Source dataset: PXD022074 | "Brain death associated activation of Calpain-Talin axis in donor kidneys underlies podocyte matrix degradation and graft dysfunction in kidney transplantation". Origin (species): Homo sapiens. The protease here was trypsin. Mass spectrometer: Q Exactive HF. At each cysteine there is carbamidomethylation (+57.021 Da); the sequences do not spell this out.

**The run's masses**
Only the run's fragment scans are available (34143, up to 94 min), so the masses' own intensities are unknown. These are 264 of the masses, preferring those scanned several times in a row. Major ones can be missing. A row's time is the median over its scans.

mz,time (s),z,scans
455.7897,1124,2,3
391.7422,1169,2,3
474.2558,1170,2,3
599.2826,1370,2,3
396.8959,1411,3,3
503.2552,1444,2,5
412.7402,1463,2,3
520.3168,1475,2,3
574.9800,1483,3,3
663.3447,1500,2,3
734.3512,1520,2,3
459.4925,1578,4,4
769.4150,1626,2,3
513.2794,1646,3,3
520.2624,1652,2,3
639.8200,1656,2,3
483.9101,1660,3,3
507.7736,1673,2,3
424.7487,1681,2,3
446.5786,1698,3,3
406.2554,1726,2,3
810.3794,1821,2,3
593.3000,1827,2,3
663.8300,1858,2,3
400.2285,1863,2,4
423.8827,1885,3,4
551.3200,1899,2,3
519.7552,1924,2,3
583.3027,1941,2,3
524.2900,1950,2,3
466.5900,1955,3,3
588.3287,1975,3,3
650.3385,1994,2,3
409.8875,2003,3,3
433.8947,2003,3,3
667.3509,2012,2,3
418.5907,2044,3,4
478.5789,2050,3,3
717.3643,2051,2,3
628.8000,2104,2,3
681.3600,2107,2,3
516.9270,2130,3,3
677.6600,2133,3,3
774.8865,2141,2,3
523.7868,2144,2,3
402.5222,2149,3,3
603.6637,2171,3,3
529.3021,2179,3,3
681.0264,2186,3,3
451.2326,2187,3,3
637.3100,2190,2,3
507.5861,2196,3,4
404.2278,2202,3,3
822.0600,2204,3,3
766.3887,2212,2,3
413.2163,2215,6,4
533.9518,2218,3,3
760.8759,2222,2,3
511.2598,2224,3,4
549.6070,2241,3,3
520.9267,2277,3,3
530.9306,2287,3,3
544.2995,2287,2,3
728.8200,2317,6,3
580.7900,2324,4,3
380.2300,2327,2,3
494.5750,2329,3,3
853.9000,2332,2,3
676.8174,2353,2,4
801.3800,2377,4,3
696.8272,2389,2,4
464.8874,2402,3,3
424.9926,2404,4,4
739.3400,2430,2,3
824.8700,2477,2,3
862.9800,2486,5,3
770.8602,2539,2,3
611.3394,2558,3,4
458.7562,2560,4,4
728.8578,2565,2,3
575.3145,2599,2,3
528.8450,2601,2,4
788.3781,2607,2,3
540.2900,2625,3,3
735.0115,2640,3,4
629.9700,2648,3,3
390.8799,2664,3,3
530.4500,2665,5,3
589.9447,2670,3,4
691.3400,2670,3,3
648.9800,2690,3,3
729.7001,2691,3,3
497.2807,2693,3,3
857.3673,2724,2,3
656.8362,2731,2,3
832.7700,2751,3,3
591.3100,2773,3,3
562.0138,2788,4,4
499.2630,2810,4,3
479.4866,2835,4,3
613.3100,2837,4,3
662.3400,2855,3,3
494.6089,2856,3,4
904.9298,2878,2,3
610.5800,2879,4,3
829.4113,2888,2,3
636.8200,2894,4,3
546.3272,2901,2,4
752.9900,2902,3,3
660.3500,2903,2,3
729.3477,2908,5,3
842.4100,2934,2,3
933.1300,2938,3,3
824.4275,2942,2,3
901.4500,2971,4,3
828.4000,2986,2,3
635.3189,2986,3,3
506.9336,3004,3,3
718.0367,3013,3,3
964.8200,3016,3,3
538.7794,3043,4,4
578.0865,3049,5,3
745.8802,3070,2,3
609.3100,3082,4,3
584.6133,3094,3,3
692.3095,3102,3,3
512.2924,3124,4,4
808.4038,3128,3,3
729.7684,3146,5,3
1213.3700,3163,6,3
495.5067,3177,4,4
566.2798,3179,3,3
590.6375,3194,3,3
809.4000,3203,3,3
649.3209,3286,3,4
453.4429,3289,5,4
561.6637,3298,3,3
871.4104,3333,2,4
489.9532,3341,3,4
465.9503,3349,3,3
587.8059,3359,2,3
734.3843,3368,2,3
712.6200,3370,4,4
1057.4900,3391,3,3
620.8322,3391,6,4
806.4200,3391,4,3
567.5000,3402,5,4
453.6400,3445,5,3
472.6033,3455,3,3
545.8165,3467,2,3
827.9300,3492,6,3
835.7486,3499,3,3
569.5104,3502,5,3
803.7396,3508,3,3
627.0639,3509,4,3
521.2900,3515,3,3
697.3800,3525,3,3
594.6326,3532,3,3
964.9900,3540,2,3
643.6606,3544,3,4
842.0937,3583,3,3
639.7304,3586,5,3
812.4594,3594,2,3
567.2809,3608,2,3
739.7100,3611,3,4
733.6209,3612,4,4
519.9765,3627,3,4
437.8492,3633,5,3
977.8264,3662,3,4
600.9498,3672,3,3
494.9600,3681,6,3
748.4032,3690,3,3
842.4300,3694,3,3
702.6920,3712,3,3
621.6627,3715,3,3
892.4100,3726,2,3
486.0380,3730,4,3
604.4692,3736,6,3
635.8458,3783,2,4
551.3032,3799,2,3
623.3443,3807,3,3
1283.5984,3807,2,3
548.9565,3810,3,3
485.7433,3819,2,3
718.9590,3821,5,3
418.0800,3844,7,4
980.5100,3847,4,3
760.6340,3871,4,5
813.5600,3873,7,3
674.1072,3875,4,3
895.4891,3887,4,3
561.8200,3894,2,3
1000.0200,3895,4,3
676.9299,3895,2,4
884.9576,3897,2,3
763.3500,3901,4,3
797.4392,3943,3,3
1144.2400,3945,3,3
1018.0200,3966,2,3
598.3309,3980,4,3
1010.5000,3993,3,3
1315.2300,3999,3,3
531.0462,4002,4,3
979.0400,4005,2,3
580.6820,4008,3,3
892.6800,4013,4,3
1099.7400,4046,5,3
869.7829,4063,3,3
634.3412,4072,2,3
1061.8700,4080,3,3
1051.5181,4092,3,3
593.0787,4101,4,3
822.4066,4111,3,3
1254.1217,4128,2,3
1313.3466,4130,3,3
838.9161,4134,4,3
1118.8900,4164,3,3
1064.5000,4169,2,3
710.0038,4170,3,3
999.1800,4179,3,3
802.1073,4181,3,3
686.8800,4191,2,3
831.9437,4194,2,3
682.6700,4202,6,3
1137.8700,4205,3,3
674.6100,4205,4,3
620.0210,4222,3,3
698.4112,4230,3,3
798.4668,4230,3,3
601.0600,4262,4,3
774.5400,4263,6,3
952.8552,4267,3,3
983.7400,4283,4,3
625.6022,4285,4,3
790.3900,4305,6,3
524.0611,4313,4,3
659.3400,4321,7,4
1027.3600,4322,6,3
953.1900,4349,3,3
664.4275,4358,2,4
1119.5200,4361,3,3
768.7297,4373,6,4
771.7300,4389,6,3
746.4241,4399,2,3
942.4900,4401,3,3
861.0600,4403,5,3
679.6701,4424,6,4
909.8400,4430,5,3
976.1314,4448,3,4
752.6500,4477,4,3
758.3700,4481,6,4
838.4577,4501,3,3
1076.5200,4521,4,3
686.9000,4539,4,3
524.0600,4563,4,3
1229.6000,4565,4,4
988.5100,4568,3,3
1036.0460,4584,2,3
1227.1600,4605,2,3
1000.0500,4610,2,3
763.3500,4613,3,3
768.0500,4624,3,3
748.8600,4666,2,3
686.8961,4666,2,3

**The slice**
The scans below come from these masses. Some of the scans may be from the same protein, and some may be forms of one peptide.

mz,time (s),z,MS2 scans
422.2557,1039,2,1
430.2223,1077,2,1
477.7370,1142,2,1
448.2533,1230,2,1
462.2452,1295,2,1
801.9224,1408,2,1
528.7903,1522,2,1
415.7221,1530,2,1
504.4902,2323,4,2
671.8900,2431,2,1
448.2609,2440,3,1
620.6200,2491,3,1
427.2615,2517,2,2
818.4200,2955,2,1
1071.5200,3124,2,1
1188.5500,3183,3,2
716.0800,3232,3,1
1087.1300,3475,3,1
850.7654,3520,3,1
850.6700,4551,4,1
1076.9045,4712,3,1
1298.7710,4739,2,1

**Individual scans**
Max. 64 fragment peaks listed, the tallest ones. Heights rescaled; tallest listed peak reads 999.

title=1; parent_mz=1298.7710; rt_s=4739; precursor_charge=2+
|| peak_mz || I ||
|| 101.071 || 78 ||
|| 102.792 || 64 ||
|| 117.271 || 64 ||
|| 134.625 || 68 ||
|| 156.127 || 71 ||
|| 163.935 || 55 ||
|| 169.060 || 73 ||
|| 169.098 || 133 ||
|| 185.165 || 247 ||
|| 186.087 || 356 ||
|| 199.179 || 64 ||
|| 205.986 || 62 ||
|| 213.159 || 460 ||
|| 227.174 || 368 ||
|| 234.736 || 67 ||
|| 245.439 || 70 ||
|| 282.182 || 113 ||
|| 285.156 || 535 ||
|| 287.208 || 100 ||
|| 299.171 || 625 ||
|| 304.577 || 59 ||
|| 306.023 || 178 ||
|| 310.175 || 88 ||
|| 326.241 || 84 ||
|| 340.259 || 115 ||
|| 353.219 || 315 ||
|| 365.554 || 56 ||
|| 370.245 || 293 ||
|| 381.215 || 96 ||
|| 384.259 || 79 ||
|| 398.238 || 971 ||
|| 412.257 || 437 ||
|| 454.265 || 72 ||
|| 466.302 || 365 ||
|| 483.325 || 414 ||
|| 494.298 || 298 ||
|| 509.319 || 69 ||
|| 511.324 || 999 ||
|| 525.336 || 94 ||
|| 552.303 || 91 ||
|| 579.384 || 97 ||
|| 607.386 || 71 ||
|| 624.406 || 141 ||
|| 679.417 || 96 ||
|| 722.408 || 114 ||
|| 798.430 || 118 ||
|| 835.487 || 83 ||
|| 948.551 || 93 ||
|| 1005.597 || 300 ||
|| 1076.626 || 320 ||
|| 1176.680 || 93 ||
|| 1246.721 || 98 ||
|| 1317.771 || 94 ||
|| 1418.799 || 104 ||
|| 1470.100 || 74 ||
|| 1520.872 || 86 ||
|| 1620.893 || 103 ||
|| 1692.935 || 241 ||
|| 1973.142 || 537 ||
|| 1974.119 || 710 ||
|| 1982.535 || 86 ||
Fragment matches: 310.18 = y(2), 552.30 = y(4), 722.41 = y(6), 835.49 = y(7), 1005.60 = y(9), 1076.63 = y(10), 1246.72 = y(12), 1317.77 = y(13), 1418.80 = y(14), 1620.89 = y(16), 1973.14 = y(20), 213.16 = b(2), 398.24 = b(4), 511.32 = b(5), 624.41 = b(6), 381.22 = b(4)-NH3, 494.30 = b(5)-NH3, 607.39 = b(6)-NH3, 185.17 = a(2), 370.25 = a(4), 483.33 = a(5), 169.10 = int PA, 186.09 = int GQ, 199.18 = int II-CO, 227.17 = int II, 282.18 = int IPA, 285.16 = int VGQ, 299.17 = int GQI, 353.22 = int PAIA, 412.26 = int GQII, 454.27 = int PAIAT, 101.07 = immonium Q
Proposed sequence: IVGQIIPAIATTTAAVAGLLGLELYK (confidence 0.99)

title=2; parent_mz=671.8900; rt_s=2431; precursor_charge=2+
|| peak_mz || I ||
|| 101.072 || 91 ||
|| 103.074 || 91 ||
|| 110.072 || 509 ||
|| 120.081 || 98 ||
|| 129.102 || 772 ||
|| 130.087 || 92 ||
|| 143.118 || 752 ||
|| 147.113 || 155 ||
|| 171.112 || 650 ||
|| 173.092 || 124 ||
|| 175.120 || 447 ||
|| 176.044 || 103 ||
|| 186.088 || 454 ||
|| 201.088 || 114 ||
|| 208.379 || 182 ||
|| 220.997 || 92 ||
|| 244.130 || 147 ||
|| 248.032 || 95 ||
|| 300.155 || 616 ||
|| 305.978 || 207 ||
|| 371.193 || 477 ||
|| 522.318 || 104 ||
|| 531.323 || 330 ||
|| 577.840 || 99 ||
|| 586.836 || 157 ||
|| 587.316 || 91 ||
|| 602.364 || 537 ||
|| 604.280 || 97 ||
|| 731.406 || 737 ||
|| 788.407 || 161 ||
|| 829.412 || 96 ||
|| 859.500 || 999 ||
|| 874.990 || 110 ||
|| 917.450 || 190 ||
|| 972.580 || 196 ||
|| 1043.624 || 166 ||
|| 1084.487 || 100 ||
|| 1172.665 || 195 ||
Fragment matches: 175.12 = y(1), 531.32 = y(5), 602.36 = y(6), 731.41 = y(7), 859.50 = y(8), 972.58 = y(9), 1043.62 = y(10), 522.32 = y(10)++, 1172.67 = y(11), 586.84 = y(11)++, 171.11 = b(2), 300.16 = b(3), 371.19 = b(4), 577.84 = y(11)-H2O++, 143.12 = a(2), 173.09 = int EA-CO, 201.09 = int EA
Proposed sequence: AVEALKEAGSIVR (confidence 0.99)

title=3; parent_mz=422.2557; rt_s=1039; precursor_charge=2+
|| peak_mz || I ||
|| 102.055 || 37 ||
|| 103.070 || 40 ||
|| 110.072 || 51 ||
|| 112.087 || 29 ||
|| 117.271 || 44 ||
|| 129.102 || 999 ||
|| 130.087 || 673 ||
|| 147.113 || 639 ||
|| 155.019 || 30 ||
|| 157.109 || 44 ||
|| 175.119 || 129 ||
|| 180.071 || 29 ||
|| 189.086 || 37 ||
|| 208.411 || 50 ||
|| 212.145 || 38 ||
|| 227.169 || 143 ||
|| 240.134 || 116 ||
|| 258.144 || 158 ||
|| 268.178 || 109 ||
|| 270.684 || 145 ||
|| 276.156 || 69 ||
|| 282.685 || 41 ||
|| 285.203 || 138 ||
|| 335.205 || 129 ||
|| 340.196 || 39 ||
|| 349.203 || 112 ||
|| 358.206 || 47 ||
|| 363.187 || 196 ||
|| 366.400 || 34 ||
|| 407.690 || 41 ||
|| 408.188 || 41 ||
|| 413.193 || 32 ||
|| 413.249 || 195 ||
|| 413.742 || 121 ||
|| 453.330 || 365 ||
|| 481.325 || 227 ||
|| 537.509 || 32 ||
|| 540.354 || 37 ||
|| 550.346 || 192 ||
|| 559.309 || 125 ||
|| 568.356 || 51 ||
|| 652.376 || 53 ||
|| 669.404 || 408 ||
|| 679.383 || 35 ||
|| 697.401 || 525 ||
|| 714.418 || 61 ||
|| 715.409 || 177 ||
Fragment matches: 147.11 = y(1), 276.16 = y(2), 363.19 = y(3), 559.31 = y(5), 285.20 = b(2), 481.33 = b(4), 568.36 = b(5), 697.40 = b(6), 349.20 = b(6)++, 129.10 = y(1)-H2O, 130.09 = y(1)-NH3, 258.14 = y(2)-H2O, 268.18 = b(2)-NH3, 550.35 = b(5)-H2O, 679.38 = b(6)-H2O, 340.20 = b(6)-H2O++, 453.33 = a(4), 669.40 = a(6), 413.25 = parent-H2O++, 413.74 = parent-NH3++, 102.06 = immonium E, 112.09 = immonium R-NH3
Proposed sequence: RKPVSEK (confidence 0.95)

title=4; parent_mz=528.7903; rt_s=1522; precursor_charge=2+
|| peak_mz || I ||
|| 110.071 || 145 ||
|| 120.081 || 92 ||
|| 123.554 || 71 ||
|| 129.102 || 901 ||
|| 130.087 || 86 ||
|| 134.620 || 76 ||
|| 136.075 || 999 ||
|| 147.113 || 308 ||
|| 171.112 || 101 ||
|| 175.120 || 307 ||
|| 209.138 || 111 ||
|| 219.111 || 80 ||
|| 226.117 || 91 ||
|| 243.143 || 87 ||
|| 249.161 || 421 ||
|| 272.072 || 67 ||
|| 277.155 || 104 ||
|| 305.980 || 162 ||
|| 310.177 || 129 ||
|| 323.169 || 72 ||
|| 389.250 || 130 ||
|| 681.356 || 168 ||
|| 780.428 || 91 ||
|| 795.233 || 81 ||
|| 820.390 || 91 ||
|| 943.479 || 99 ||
Fragment matches: 147.11 = y(1), 389.25 = y(3), 681.36 = y(5), 780.43 = y(6), 943.48 = y(7), 277.16 = b(2), 129.10 = y(1)-H2O, 130.09 = y(1)-NH3, 249.16 = a(2), 243.14 = int NK, 136.08 = immonium Y
Proposed sequence: IYVYENKK (confidence 0.99)

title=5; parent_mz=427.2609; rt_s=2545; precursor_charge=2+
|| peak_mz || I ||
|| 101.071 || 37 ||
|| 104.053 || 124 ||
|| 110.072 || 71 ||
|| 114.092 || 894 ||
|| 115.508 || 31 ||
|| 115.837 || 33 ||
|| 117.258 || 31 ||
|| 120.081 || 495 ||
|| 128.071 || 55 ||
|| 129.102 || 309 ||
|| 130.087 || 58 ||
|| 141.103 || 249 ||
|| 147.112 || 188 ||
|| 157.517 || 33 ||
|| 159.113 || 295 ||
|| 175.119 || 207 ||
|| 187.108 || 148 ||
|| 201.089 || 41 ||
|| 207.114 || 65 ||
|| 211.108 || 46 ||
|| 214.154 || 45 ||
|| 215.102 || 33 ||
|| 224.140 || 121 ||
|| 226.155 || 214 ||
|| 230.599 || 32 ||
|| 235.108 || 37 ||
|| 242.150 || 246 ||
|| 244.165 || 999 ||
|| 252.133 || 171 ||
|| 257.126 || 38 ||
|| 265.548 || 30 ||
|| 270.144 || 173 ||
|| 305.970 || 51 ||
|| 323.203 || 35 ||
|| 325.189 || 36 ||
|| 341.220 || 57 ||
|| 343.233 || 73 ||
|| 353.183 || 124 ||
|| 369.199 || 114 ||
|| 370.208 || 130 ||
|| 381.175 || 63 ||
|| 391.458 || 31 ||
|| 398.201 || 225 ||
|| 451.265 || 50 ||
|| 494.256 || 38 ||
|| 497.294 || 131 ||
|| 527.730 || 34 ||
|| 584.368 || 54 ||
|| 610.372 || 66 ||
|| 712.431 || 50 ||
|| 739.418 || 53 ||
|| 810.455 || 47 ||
Fragment matches: 147.11 = y(1), 244.17 = y(2), 341.22 = y(3), 129.10 = y(1)-H2O, 130.09 = y(1)-NH3, 226.16 = y(2)-H2O
Proposed sequence: KVPSTPPK (confidence 0.25)
Likely also present: FSVGGMTDVAEIKGHR, charge 4, m/z 426.72; its peaks: 175.12 = y(1), 235.11 = b(2), 369.20 = y(3), 497.29 = y(4), 739.42 = y(6), 810.46 = y(7)

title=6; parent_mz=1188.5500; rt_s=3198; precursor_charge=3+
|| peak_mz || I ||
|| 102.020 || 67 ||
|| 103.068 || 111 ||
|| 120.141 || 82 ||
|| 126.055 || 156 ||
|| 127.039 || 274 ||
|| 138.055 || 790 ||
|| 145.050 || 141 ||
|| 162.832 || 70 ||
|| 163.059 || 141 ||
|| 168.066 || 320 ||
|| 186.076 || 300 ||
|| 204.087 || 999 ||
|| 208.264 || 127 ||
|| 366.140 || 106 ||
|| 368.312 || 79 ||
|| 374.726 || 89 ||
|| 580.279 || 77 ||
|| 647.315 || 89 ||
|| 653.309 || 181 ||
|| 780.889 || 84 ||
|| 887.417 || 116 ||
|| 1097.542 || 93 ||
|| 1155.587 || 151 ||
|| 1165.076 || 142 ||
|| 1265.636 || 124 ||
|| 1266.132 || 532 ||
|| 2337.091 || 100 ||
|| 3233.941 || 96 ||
Fragment matches: 1265.64 = y(10)
Proposed sequence: ELEDDEQFVSLYGTEEYLHPDM[Oxidation]YERAVLR picked at isotope +1 (confidence 0.50); ELEDDEQFVSLYGTEEYLHP[Oxidation]DMYERAVLR picked at isotope +1 (confidence 0.05)

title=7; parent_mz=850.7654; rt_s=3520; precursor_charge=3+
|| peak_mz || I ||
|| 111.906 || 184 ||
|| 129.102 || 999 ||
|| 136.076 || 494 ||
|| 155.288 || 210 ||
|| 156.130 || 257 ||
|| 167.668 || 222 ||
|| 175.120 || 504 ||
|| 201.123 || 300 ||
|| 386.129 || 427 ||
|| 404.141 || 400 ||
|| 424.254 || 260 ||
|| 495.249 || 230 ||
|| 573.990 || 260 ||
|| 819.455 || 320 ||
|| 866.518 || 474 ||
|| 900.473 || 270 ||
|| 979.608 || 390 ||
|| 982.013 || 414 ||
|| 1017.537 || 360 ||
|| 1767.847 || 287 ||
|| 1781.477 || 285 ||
Fragment matches: 175.12 = y(1), 866.52 = y(7), 979.61 = y(8), 900.47 = y(16)++, 982.01 = y(17)++, 1017.54 = y(18)++, 404.14 = b(4), 386.13 = b(4)-H2O, 201.12 = int SL, 136.08 = immonium Y
Proposed sequence: DSNSLAYYNMANGAVIHLALKER (confidence 0.90)

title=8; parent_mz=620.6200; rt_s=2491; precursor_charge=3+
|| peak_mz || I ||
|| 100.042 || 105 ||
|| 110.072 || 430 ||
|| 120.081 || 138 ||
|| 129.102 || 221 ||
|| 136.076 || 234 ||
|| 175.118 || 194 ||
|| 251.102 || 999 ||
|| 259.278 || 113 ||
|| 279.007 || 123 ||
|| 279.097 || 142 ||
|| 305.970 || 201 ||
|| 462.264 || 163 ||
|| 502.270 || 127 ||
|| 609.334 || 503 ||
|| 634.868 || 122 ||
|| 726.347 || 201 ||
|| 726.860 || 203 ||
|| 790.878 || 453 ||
Fragment matches: 175.12 = y(1), 462.26 = y(4), 609.33 = y(5), 726.35 = y(12)++, 790.88 = y(13)++, 279.10 = b(2), 251.10 = a(2), 110.07 = immonium H, 120.08 = immonium F, 136.08 = immonium Y
Proposed sequence: DYEVDGRDYHFVTSR picked at isotope +1 (confidence 0.90)

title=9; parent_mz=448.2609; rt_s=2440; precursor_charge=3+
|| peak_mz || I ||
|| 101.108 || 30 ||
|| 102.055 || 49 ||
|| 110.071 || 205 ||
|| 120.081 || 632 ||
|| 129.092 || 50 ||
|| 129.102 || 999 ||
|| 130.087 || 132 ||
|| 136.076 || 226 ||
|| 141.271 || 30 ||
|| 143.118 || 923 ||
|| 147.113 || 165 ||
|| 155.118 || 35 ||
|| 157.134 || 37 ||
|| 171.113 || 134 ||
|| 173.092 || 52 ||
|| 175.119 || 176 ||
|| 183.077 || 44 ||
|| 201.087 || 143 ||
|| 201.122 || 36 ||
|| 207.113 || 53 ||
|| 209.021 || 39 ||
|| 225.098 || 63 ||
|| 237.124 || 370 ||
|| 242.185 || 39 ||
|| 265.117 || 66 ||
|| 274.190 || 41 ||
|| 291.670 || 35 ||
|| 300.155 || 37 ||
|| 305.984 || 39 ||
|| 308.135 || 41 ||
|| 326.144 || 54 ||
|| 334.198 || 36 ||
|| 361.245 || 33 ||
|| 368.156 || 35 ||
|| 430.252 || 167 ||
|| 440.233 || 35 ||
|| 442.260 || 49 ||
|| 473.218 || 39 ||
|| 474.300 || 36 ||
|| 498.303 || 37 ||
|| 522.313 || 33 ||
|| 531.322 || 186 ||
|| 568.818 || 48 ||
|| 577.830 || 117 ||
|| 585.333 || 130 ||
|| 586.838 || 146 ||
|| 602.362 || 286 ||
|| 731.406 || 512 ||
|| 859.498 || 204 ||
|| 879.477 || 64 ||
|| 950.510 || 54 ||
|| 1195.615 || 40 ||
Same neutral mass as scan 2, at another charge and at about the same time. Shared peaks include that scan's b(3), y(1), y(5), y(6), y(7), y(8), y(10)++ and y(11)++.
Fragment matches: 175.12 = y(1), 274.19 = y(2), 474.30 = y(4), 531.32 = y(5), 602.36 = y(6), 731.41 = y(7), 859.50 = y(8), 430.25 = y(8)++, 522.31 = y(10)++, 586.84 = y(11)++, 171.11 = b(2), 300.16 = b(3), 585.33 = y(6)-NH3, 577.83 = y(11)-H2O++, 143.12 = a(2), 442.26 = parent-H2O+++, 173.09 = int EA-CO, 183.08 = int EA-H2O, 201.09 = int EA, 201.12 = int SI, 242.19 = int LK, 101.11 = immonium K, 102.06 = immonium E
Proposed sequence: AVEALKEAGSIVR (confidence 0.99)

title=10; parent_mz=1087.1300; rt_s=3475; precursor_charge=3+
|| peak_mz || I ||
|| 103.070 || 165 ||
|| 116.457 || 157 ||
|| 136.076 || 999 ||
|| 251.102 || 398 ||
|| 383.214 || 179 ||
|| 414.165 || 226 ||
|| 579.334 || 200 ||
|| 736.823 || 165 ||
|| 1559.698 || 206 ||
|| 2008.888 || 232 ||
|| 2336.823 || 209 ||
Fragment matches: 383.21 = y(3), 579.33 = y(5), 736.82 = y(13)++, 251.10 = b(2), 414.17 = b(3), 136.08 = immonium Y
Proposed sequence: SYYYPVCGDGVQYFSPCFAGCSNPVAHR picked at isotope +1 (confidence 0.50); SYYYPVCGDGVQ[Deamidated]YFSPCFAGCSNPVAHR (confidence 0.10)

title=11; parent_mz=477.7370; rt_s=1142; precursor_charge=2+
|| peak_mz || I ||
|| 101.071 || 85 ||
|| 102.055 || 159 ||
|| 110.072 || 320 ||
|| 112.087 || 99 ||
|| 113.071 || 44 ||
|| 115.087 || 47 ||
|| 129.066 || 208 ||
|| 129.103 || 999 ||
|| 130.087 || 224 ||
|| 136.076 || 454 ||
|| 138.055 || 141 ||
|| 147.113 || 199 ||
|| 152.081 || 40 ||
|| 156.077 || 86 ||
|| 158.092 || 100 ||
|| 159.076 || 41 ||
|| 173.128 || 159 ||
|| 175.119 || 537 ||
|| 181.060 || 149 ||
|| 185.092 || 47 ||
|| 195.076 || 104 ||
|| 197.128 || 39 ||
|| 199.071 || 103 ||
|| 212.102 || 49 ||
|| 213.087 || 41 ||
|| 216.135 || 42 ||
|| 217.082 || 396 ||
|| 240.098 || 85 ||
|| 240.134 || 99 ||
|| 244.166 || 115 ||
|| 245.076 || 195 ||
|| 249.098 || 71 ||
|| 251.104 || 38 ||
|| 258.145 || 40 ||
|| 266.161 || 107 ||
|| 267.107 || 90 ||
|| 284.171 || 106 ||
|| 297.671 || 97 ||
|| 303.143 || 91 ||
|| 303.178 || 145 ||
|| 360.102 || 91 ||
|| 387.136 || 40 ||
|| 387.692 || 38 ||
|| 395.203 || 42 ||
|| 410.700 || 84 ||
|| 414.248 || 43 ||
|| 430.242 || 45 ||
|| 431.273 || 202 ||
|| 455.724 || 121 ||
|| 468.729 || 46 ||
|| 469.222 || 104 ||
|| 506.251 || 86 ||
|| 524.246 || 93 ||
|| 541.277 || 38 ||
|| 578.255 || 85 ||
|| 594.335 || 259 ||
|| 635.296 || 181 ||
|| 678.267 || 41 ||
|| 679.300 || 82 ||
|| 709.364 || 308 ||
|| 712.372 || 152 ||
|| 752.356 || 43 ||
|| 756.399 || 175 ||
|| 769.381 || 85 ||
Fragment matches: 175.12 = y(1), 506.25 = y(4), 635.30 = y(5), 578.26 = b(4), 679.30 = b(5), 158.09 = y(1)-NH3, 387.69 = y(6)-NH3++, 303.14 = b(2)-NH3, 468.73 = parent-H2O++, 469.22 = parent-NH3++, 102.06 = immonium E, 112.09 = immonium R-NH3, 136.08 = immonium Y
Proposed sequence: YREETTR (confidence 0.99)

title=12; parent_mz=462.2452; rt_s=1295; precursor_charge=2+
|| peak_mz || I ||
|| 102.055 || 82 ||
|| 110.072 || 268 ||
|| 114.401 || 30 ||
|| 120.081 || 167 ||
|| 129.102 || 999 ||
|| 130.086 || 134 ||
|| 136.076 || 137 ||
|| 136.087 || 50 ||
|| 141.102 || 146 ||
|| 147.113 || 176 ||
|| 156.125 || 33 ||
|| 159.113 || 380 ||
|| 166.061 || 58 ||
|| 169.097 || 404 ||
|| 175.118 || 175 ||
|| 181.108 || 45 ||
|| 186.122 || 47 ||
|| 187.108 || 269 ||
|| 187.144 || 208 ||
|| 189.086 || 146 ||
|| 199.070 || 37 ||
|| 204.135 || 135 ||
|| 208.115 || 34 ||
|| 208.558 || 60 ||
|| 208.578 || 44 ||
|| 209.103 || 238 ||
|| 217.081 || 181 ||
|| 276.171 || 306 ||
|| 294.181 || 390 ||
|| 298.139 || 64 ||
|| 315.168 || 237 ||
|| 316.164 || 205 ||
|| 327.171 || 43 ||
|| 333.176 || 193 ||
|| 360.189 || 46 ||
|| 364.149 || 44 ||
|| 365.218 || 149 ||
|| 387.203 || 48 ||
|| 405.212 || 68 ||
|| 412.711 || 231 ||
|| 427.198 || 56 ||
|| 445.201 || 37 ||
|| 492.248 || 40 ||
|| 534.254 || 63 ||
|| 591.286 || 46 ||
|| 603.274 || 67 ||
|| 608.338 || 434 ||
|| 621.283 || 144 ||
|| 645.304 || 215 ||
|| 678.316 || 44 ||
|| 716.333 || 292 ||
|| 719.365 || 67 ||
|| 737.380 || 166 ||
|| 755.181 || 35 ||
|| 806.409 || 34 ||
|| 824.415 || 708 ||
Fragment matches: 147.11 = y(1), 204.14 = y(2), 333.18 = y(3), 608.34 = y(5), 737.38 = y(6), 824.42 = y(7), 412.71 = y(7)++, 187.11 = b(2), 129.10 = y(1)-H2O, 130.09 = y(1)-NH3, 186.12 = y(2)-H2O, 315.17 = y(3)-H2O, 719.37 = y(6)-H2O, 360.19 = y(6)-H2O++, 806.41 = y(7)-H2O, 169.10 = b(2)-H2O, 298.14 = b(3)-H2O, 159.11 = a(2), 189.09 = int SE-CO, 199.07 = int SE-H2O, 217.08 = int SE, 276.17 = int FK, 364.15 = int SEF, 387.20 = int EFK-H2O, 405.21 = int EFK, 492.25 = int SEFK, 534.25 = int EFKE, 102.06 = immonium E, 120.08 = immonium F
Proposed sequence: VSEFKEGK (confidence 0.99)

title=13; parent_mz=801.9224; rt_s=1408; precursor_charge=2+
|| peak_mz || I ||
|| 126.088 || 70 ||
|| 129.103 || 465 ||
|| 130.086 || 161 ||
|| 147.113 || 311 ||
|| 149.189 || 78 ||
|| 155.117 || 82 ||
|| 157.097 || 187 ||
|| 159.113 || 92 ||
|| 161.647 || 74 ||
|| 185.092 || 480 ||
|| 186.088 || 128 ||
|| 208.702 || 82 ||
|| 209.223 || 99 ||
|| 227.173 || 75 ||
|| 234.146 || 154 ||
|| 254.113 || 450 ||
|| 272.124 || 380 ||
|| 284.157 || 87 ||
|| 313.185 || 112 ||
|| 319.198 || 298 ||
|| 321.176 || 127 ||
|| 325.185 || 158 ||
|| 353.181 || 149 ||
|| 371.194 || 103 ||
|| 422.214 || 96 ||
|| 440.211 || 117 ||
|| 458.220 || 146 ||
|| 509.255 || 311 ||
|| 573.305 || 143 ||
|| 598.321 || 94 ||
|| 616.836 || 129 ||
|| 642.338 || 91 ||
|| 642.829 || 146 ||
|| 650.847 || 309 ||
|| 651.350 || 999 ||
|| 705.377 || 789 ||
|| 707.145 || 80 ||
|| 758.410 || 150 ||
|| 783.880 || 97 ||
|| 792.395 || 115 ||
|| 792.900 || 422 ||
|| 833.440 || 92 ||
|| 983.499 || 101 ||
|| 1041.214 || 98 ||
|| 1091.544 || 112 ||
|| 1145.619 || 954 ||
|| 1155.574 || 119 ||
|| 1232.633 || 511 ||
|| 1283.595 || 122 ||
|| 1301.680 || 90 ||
Fragment matches: 147.11 = y(1), 234.15 = y(2), 321.18 = y(3), 509.26 = y(5), 705.38 = y(7), 833.44 = y(8), 1145.62 = y(11), 573.31 = y(11)++, 1232.63 = y(12), 616.84 = y(12)++, 758.41 = y(15)++, 185.09 = b(2), 272.12 = b(3), 371.19 = b(4), 458.22 = b(5), 129.10 = y(1)-H2O, 130.09 = y(1)-NH3, 254.11 = b(3)-H2O, 353.18 = b(4)-H2O, 440.21 = b(5)-H2O, 157.10 = a(2), 792.90 = parent-H2O++, 313.19 = int PSK, 325.19 = int QPV
Proposed sequence: SPSVSPSKQPVSTSSK (confidence 0.99)

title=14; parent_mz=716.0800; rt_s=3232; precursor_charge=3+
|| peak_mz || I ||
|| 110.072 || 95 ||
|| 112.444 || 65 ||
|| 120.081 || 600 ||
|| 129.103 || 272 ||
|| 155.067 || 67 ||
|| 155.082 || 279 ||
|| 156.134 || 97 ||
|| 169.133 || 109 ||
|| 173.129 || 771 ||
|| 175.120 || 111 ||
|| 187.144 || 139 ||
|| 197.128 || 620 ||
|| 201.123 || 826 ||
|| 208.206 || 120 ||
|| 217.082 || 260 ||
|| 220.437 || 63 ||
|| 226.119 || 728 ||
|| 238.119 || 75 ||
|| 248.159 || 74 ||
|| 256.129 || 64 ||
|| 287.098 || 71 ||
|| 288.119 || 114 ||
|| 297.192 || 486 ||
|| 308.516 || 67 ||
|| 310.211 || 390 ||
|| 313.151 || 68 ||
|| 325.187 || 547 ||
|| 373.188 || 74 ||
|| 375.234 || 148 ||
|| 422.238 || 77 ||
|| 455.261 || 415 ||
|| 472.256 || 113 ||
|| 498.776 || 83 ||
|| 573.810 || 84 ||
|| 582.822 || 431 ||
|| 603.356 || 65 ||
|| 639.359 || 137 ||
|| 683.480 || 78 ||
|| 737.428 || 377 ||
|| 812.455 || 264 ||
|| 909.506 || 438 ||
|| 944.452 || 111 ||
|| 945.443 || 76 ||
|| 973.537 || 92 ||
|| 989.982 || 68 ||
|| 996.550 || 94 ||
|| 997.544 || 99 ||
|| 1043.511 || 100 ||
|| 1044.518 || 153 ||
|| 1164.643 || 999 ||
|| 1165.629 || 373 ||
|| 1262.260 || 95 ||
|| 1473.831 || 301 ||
Fragment matches: 175.12 = y(1), 375.23 = y(3), 812.46 = y(7), 909.51 = y(8), 455.26 = y(8)++, 996.55 = y(9), 498.78 = y(9)++, 1164.64 = y(11), 582.82 = y(11)++, 639.36 = y(12)++, 1473.83 = y(14), 737.43 = y(14)++, 201.12 = b(2), 472.26 = y(4)-H2O, 573.81 = y(11)-H2O++, 173.13 = a(2), 155.08 = int PG, 169.13 = int VP-CO, 197.13 = int VP, 226.12 = int PGA, 238.12 = int PAS-H2O, 256.13 = int PAS, 310.21 = int PVL, 325.19 = int PGAV, 373.19 = int FPGA, 422.24 = int PGAVP, 120.08 = immonium F
Proposed sequence: TVFPGAVPVLPASPPPKDSLR picked at isotope +1 (confidence 0.90)

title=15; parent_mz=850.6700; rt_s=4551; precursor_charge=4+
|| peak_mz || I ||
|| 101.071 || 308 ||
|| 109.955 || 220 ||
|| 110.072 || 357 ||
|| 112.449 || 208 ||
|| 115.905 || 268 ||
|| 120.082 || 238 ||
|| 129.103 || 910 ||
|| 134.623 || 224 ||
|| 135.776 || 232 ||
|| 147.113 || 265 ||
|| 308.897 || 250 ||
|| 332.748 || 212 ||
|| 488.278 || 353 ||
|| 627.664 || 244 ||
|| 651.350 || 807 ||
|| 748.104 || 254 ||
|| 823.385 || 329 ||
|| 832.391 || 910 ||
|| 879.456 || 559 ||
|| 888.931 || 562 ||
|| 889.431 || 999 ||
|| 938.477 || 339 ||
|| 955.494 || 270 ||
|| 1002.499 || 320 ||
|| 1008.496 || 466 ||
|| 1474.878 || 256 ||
Fragment matches: 147.11 = y(1), 488.28 = y(4), 651.35 = y(5), 879.46 = y(7), 1008.50 = y(8), 832.39 = b(14)++, 888.93 = b(15)++, 938.48 = b(16)++, 1002.50 = b(17)++, 129.10 = y(1)-H2O, 823.39 = b(14)-H2O++, 101.07 = immonium Q, 110.07 = immonium H, 120.08 = immonium F, 889.43 = b(15)++ 13C
Proposed sequence: AMKLEQEFTEHFTAIVQGDTLEDIYNQVK picked at isotope +2 (confidence 0.90)

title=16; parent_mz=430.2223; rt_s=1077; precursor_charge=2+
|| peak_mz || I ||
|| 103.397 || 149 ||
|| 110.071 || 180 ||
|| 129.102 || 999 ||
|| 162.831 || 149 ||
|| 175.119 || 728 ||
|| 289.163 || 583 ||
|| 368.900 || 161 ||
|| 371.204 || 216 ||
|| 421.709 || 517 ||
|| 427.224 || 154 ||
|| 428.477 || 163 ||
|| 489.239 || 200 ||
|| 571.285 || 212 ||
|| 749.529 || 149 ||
Fragment matches: 175.12 = y(1), 289.16 = y(2), 571.29 = b(5), 421.71 = parent-NH3++
Proposed sequence: KGEQQNR (confidence 0.35); RVDAENR (confidence 0.20)

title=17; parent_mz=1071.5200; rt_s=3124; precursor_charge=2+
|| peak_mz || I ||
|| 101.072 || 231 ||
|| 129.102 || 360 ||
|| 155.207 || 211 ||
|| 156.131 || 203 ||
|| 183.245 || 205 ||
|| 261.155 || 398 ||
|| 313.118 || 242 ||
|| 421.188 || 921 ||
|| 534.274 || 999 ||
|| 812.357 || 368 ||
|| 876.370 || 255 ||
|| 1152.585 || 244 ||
Fragment matches: 261.16 = y(2), 421.19 = y(3), 534.27 = y(4), 812.36 = y(6), 1152.59 = y(9), 876.37 = b(8), 129.10 = y(1)-H2O, 313.12 = b(3)-H2O, 101.07 = immonium Q
Proposed sequence: DSQSSDKQILNIYDLCNK picked at isotope +1 (confidence 0.90)

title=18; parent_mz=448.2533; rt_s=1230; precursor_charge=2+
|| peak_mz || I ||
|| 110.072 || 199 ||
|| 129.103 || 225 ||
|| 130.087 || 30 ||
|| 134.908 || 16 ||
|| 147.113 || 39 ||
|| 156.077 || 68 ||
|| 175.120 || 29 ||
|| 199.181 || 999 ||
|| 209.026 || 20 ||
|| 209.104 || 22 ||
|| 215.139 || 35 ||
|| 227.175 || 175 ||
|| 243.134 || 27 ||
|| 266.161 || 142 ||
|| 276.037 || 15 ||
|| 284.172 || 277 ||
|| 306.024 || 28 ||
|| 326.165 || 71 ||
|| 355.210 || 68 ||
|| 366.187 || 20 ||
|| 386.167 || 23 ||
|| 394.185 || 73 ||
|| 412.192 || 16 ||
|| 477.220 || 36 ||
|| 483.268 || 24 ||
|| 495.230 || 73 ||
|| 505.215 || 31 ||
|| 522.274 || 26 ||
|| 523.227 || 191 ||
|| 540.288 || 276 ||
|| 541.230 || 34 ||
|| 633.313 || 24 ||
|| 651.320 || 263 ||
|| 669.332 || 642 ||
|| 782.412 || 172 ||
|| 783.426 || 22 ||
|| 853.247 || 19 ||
Fragment matches: 147.11 = y(1), 284.17 = y(2), 355.21 = y(3), 483.27 = y(5), 540.29 = y(6), 669.33 = y(7), 782.41 = y(8), 227.18 = b(2), 129.10 = y(1)-H2O, 130.09 = y(1)-NH3, 266.16 = y(2)-H2O, 651.32 = y(7)-H2O, 326.17 = y(7)-H2O++, 199.18 = a(2), 209.10 = int AH, 215.14 = int IE-CO, 243.13 = int IE, 110.07 = immonium H
Proposed sequence: IIEGGAAHK (confidence 0.99)

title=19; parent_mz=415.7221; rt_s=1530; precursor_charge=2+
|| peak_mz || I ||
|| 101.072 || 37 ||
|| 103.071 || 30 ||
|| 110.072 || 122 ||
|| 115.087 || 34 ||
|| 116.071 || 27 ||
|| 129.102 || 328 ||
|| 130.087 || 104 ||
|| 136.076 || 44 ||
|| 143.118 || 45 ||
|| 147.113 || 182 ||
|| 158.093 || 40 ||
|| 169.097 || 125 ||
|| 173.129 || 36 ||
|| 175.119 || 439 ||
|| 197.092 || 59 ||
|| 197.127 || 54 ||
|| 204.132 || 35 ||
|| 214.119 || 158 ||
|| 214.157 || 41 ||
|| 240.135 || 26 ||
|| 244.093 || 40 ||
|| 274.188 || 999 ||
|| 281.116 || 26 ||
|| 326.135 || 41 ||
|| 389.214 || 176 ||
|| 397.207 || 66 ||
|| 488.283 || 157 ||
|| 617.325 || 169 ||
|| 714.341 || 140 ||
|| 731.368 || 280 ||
Fragment matches: 175.12 = y(1), 274.19 = y(2), 389.21 = y(3), 488.28 = y(4), 617.33 = y(5), 731.37 = y(6), 214.12 = b(2), 158.09 = y(1)-NH3, 714.34 = y(6)-NH3, 197.09 = b(2)-NH3, 326.14 = b(3)-NH3, 244.09 = int NE
Proposed sequence: VNEVDVR (confidence 0.99)

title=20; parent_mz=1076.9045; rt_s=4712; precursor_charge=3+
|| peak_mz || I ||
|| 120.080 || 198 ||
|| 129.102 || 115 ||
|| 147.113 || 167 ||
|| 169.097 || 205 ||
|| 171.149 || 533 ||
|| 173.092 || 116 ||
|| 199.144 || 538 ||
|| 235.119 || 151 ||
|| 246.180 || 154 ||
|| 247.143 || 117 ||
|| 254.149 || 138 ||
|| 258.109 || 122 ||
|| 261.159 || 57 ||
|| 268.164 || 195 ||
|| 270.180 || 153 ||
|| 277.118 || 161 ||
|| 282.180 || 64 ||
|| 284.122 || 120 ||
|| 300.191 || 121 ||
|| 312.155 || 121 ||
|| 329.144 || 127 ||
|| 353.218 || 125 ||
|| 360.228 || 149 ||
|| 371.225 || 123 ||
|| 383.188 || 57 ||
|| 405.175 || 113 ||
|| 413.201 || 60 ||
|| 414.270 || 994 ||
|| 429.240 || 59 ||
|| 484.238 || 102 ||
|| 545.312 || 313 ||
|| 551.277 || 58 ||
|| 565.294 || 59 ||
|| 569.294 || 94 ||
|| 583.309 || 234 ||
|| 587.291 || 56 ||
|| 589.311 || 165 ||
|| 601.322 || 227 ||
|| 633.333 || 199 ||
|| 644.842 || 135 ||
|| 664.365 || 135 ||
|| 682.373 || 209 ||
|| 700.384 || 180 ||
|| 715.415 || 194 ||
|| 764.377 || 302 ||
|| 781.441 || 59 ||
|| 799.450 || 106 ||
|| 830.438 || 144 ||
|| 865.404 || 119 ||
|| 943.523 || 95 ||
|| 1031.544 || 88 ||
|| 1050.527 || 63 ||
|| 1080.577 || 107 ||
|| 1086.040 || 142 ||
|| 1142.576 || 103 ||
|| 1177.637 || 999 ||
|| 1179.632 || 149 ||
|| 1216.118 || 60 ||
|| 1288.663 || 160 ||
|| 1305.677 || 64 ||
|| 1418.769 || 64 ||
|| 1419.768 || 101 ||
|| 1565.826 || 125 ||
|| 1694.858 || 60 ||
Fragment matches: 147.11 = y(1), 246.18 = y(2), 414.27 = y(4), 545.31 = y(5), 715.42 = y(7), 830.44 = y(8), 943.52 = y(9), 1080.58 = y(10), 1177.64 = y(11), 589.31 = y(11)++, 1305.68 = y(12), 1418.77 = y(13), 1565.83 = y(14), 1694.86 = y(15), 199.14 = b(2), 270.18 = b(3), 371.23 = b(4), 587.29 = b(6), 700.38 = b(7), 799.45 = b(8), 129.10 = y(1)-H2O, 300.19 = y(3)-NH3, 1288.66 = y(12)-NH3, 644.84 = y(12)-NH3++, 353.22 = b(4)-H2O, 569.29 = b(6)-H2O, 682.37 = b(7)-H2O, 781.44 = b(8)-H2O, 171.15 = a(2), 169.10 = int PA, 173.09 = int AT, 235.12 = int PH, 247.14 = int VF, 258.11 = int EQ, 261.16 = int FL, 268.16 = int PAV, 277.12 = int FE, 329.14 = int AEQ, 360.23 = int LVF, 405.18 = int EQF, 633.33 = int PHLDAV, 120.08 = immonium F, 1419.77 = y(13) 13C
Proposed sequence: VVATESLVFLAEQFEFLQPHLDAVMPAVK (confidence 0.99)

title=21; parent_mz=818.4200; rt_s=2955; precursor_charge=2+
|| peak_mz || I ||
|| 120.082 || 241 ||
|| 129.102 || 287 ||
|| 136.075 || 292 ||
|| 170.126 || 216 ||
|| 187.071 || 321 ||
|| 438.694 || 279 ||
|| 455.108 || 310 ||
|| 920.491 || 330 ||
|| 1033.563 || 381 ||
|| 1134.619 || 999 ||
Fragment matches: 920.49 = y(7), 1033.56 = y(8), 1134.62 = y(9), 187.07 = b(2), 120.08 = immonium F
Proposed sequence: DADSITLFDVQQKR (confidence 0.90)

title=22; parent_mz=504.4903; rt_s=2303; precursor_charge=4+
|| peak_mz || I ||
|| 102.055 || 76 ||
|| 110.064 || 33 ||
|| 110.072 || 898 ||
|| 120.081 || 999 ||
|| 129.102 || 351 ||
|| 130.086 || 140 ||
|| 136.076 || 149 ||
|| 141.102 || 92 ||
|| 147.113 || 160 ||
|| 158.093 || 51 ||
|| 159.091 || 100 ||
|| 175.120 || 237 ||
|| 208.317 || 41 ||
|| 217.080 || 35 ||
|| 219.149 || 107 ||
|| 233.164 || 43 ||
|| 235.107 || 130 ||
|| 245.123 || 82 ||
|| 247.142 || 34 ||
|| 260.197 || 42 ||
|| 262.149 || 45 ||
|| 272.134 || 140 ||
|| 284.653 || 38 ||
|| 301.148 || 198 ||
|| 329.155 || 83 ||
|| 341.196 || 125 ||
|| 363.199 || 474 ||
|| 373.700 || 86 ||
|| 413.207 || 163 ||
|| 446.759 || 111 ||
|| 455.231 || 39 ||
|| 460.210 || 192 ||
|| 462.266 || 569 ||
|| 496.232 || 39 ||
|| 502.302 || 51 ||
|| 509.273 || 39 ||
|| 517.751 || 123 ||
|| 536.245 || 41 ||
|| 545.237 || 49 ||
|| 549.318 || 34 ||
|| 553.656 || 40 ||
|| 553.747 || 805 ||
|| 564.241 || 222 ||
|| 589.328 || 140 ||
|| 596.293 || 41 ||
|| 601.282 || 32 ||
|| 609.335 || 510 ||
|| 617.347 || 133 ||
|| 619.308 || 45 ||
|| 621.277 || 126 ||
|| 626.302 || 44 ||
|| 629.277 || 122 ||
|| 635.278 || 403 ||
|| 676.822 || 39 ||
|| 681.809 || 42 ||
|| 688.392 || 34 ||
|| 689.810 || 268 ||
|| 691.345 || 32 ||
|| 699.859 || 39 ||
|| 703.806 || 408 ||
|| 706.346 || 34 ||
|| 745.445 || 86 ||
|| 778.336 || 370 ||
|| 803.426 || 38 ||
Fragment matches: 175.12 = y(1), 262.15 = y(2), 363.20 = y(3), 462.27 = y(4), 609.34 = y(5), 373.70 = y(6)++, 455.23 = y(7)++, 619.31 = y(10)++, 413.21 = y(10)+++, 676.82 = y(11)++, 272.13 = b(2), 564.24 = b(4), 778.34 = b(6), 496.23 = b(8)++, 553.75 = b(9)++, 635.28 = b(10)++, 703.81 = b(11)++, 158.09 = y(1)-NH3, 245.12 = y(2)-NH3, 545.24 = b(9)-NH3++, 536.25 = a(4), 219.15 = int FV-CO, 247.14 = int FV, 329.16 = int DGR, 102.06 = immonium E, 110.07 = immonium H, 120.08 = immonium F, 136.08 = immonium Y
Proposed sequence: RDYEVDGRDYHFVTSR (confidence 0.99)

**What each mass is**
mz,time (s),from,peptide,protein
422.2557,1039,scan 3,RKPVSEK,DLG1
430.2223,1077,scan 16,KGEQQNR (only a guess),-
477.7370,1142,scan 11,YREETTR,VPS11
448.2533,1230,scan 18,IIEGGAAHK,DLG1 (or a close relative)
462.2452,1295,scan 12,VSEFKEGK,SF3A1
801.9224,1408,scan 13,SPSVSPSKQPVSTSSK,VPS50
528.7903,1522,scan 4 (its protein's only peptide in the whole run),IYVYENKK,ANKLE2 (rests on one peptide)
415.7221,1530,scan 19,VNEVDVR,DLG1 (or a close relative)
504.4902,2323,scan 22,RDYEVDGRDYHFVTSR,DLG1
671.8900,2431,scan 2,AVEALKEAGSIVR,DLG1 (or a close relative)
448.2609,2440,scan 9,AVEALKEAGSIVR,DLG1 (or a close relative)
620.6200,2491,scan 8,DYEVDGRDYHFVTSR picked at isotope +1,DLG1
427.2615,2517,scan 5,KVPSTPPK (only a guess),"TTN, if the peptide is right"
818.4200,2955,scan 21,DADSITLFDVQQKR,COPA
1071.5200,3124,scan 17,DSQSSDKQILNIYDLCNK picked at isotope +1,VPS11
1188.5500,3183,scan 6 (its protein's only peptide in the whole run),ELEDDEQFVSLYGTEEYLHPDM[Oxidation]YERAVLR picked at isotope +1 (only a guess),"TBK1, if the peptide is right (rests on one peptide)"
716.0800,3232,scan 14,TVFPGAVPVLPASPPPKDSLR picked at isotope +1,EPS15L1
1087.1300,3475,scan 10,SYYYPVCGDGVQYFSPCFAGCSNPVAHR picked at isotope +1 (only a guess),"SLCO4C1, if the peptide is right"
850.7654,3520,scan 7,DSNSLAYYNMANGAVIHLALKER,SF3A1
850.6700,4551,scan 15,AMKLEQEFTEHFTAIVQGDTLEDIYNQVK picked at isotope +2,DLG1
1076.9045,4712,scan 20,VVATESLVFLAEQFEFLQPHLDAVMPAVK,VPS50
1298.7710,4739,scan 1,IVGQIIPAIATTTAAVAGLLGLELYK,UBA7

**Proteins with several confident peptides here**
- Scans 2, 3, 8, 9, 15, 18, 19 and 22: 7 peptides of Disks large homolog 1 (DLG1, Q12959). These scans cover residues 279-285, 292-304, 310-316, 353-361, 751-766 and 857-885 of its 904 residues. 3 of the peptides could also come from a close relative.
- Scans 7 and 12: 2 peptides of Splicing factor 3A subunit 1 (SF3A1, Q15459). These scans cover residues 98-105 and 766-788 of its 793 residues.
- Scans 11 and 17: 2 peptides of Vacuolar protein sorting-associated protein 11 homolog (VPS11, Q9H270). These scans cover residues 302-319 and 796-802 of its 941 residues.
- Scans 13 and 20: 2 peptides of Syndetin (VPS50, Q96JG6). These scans cover residues 494-509 and 730-758 of its 964 residues.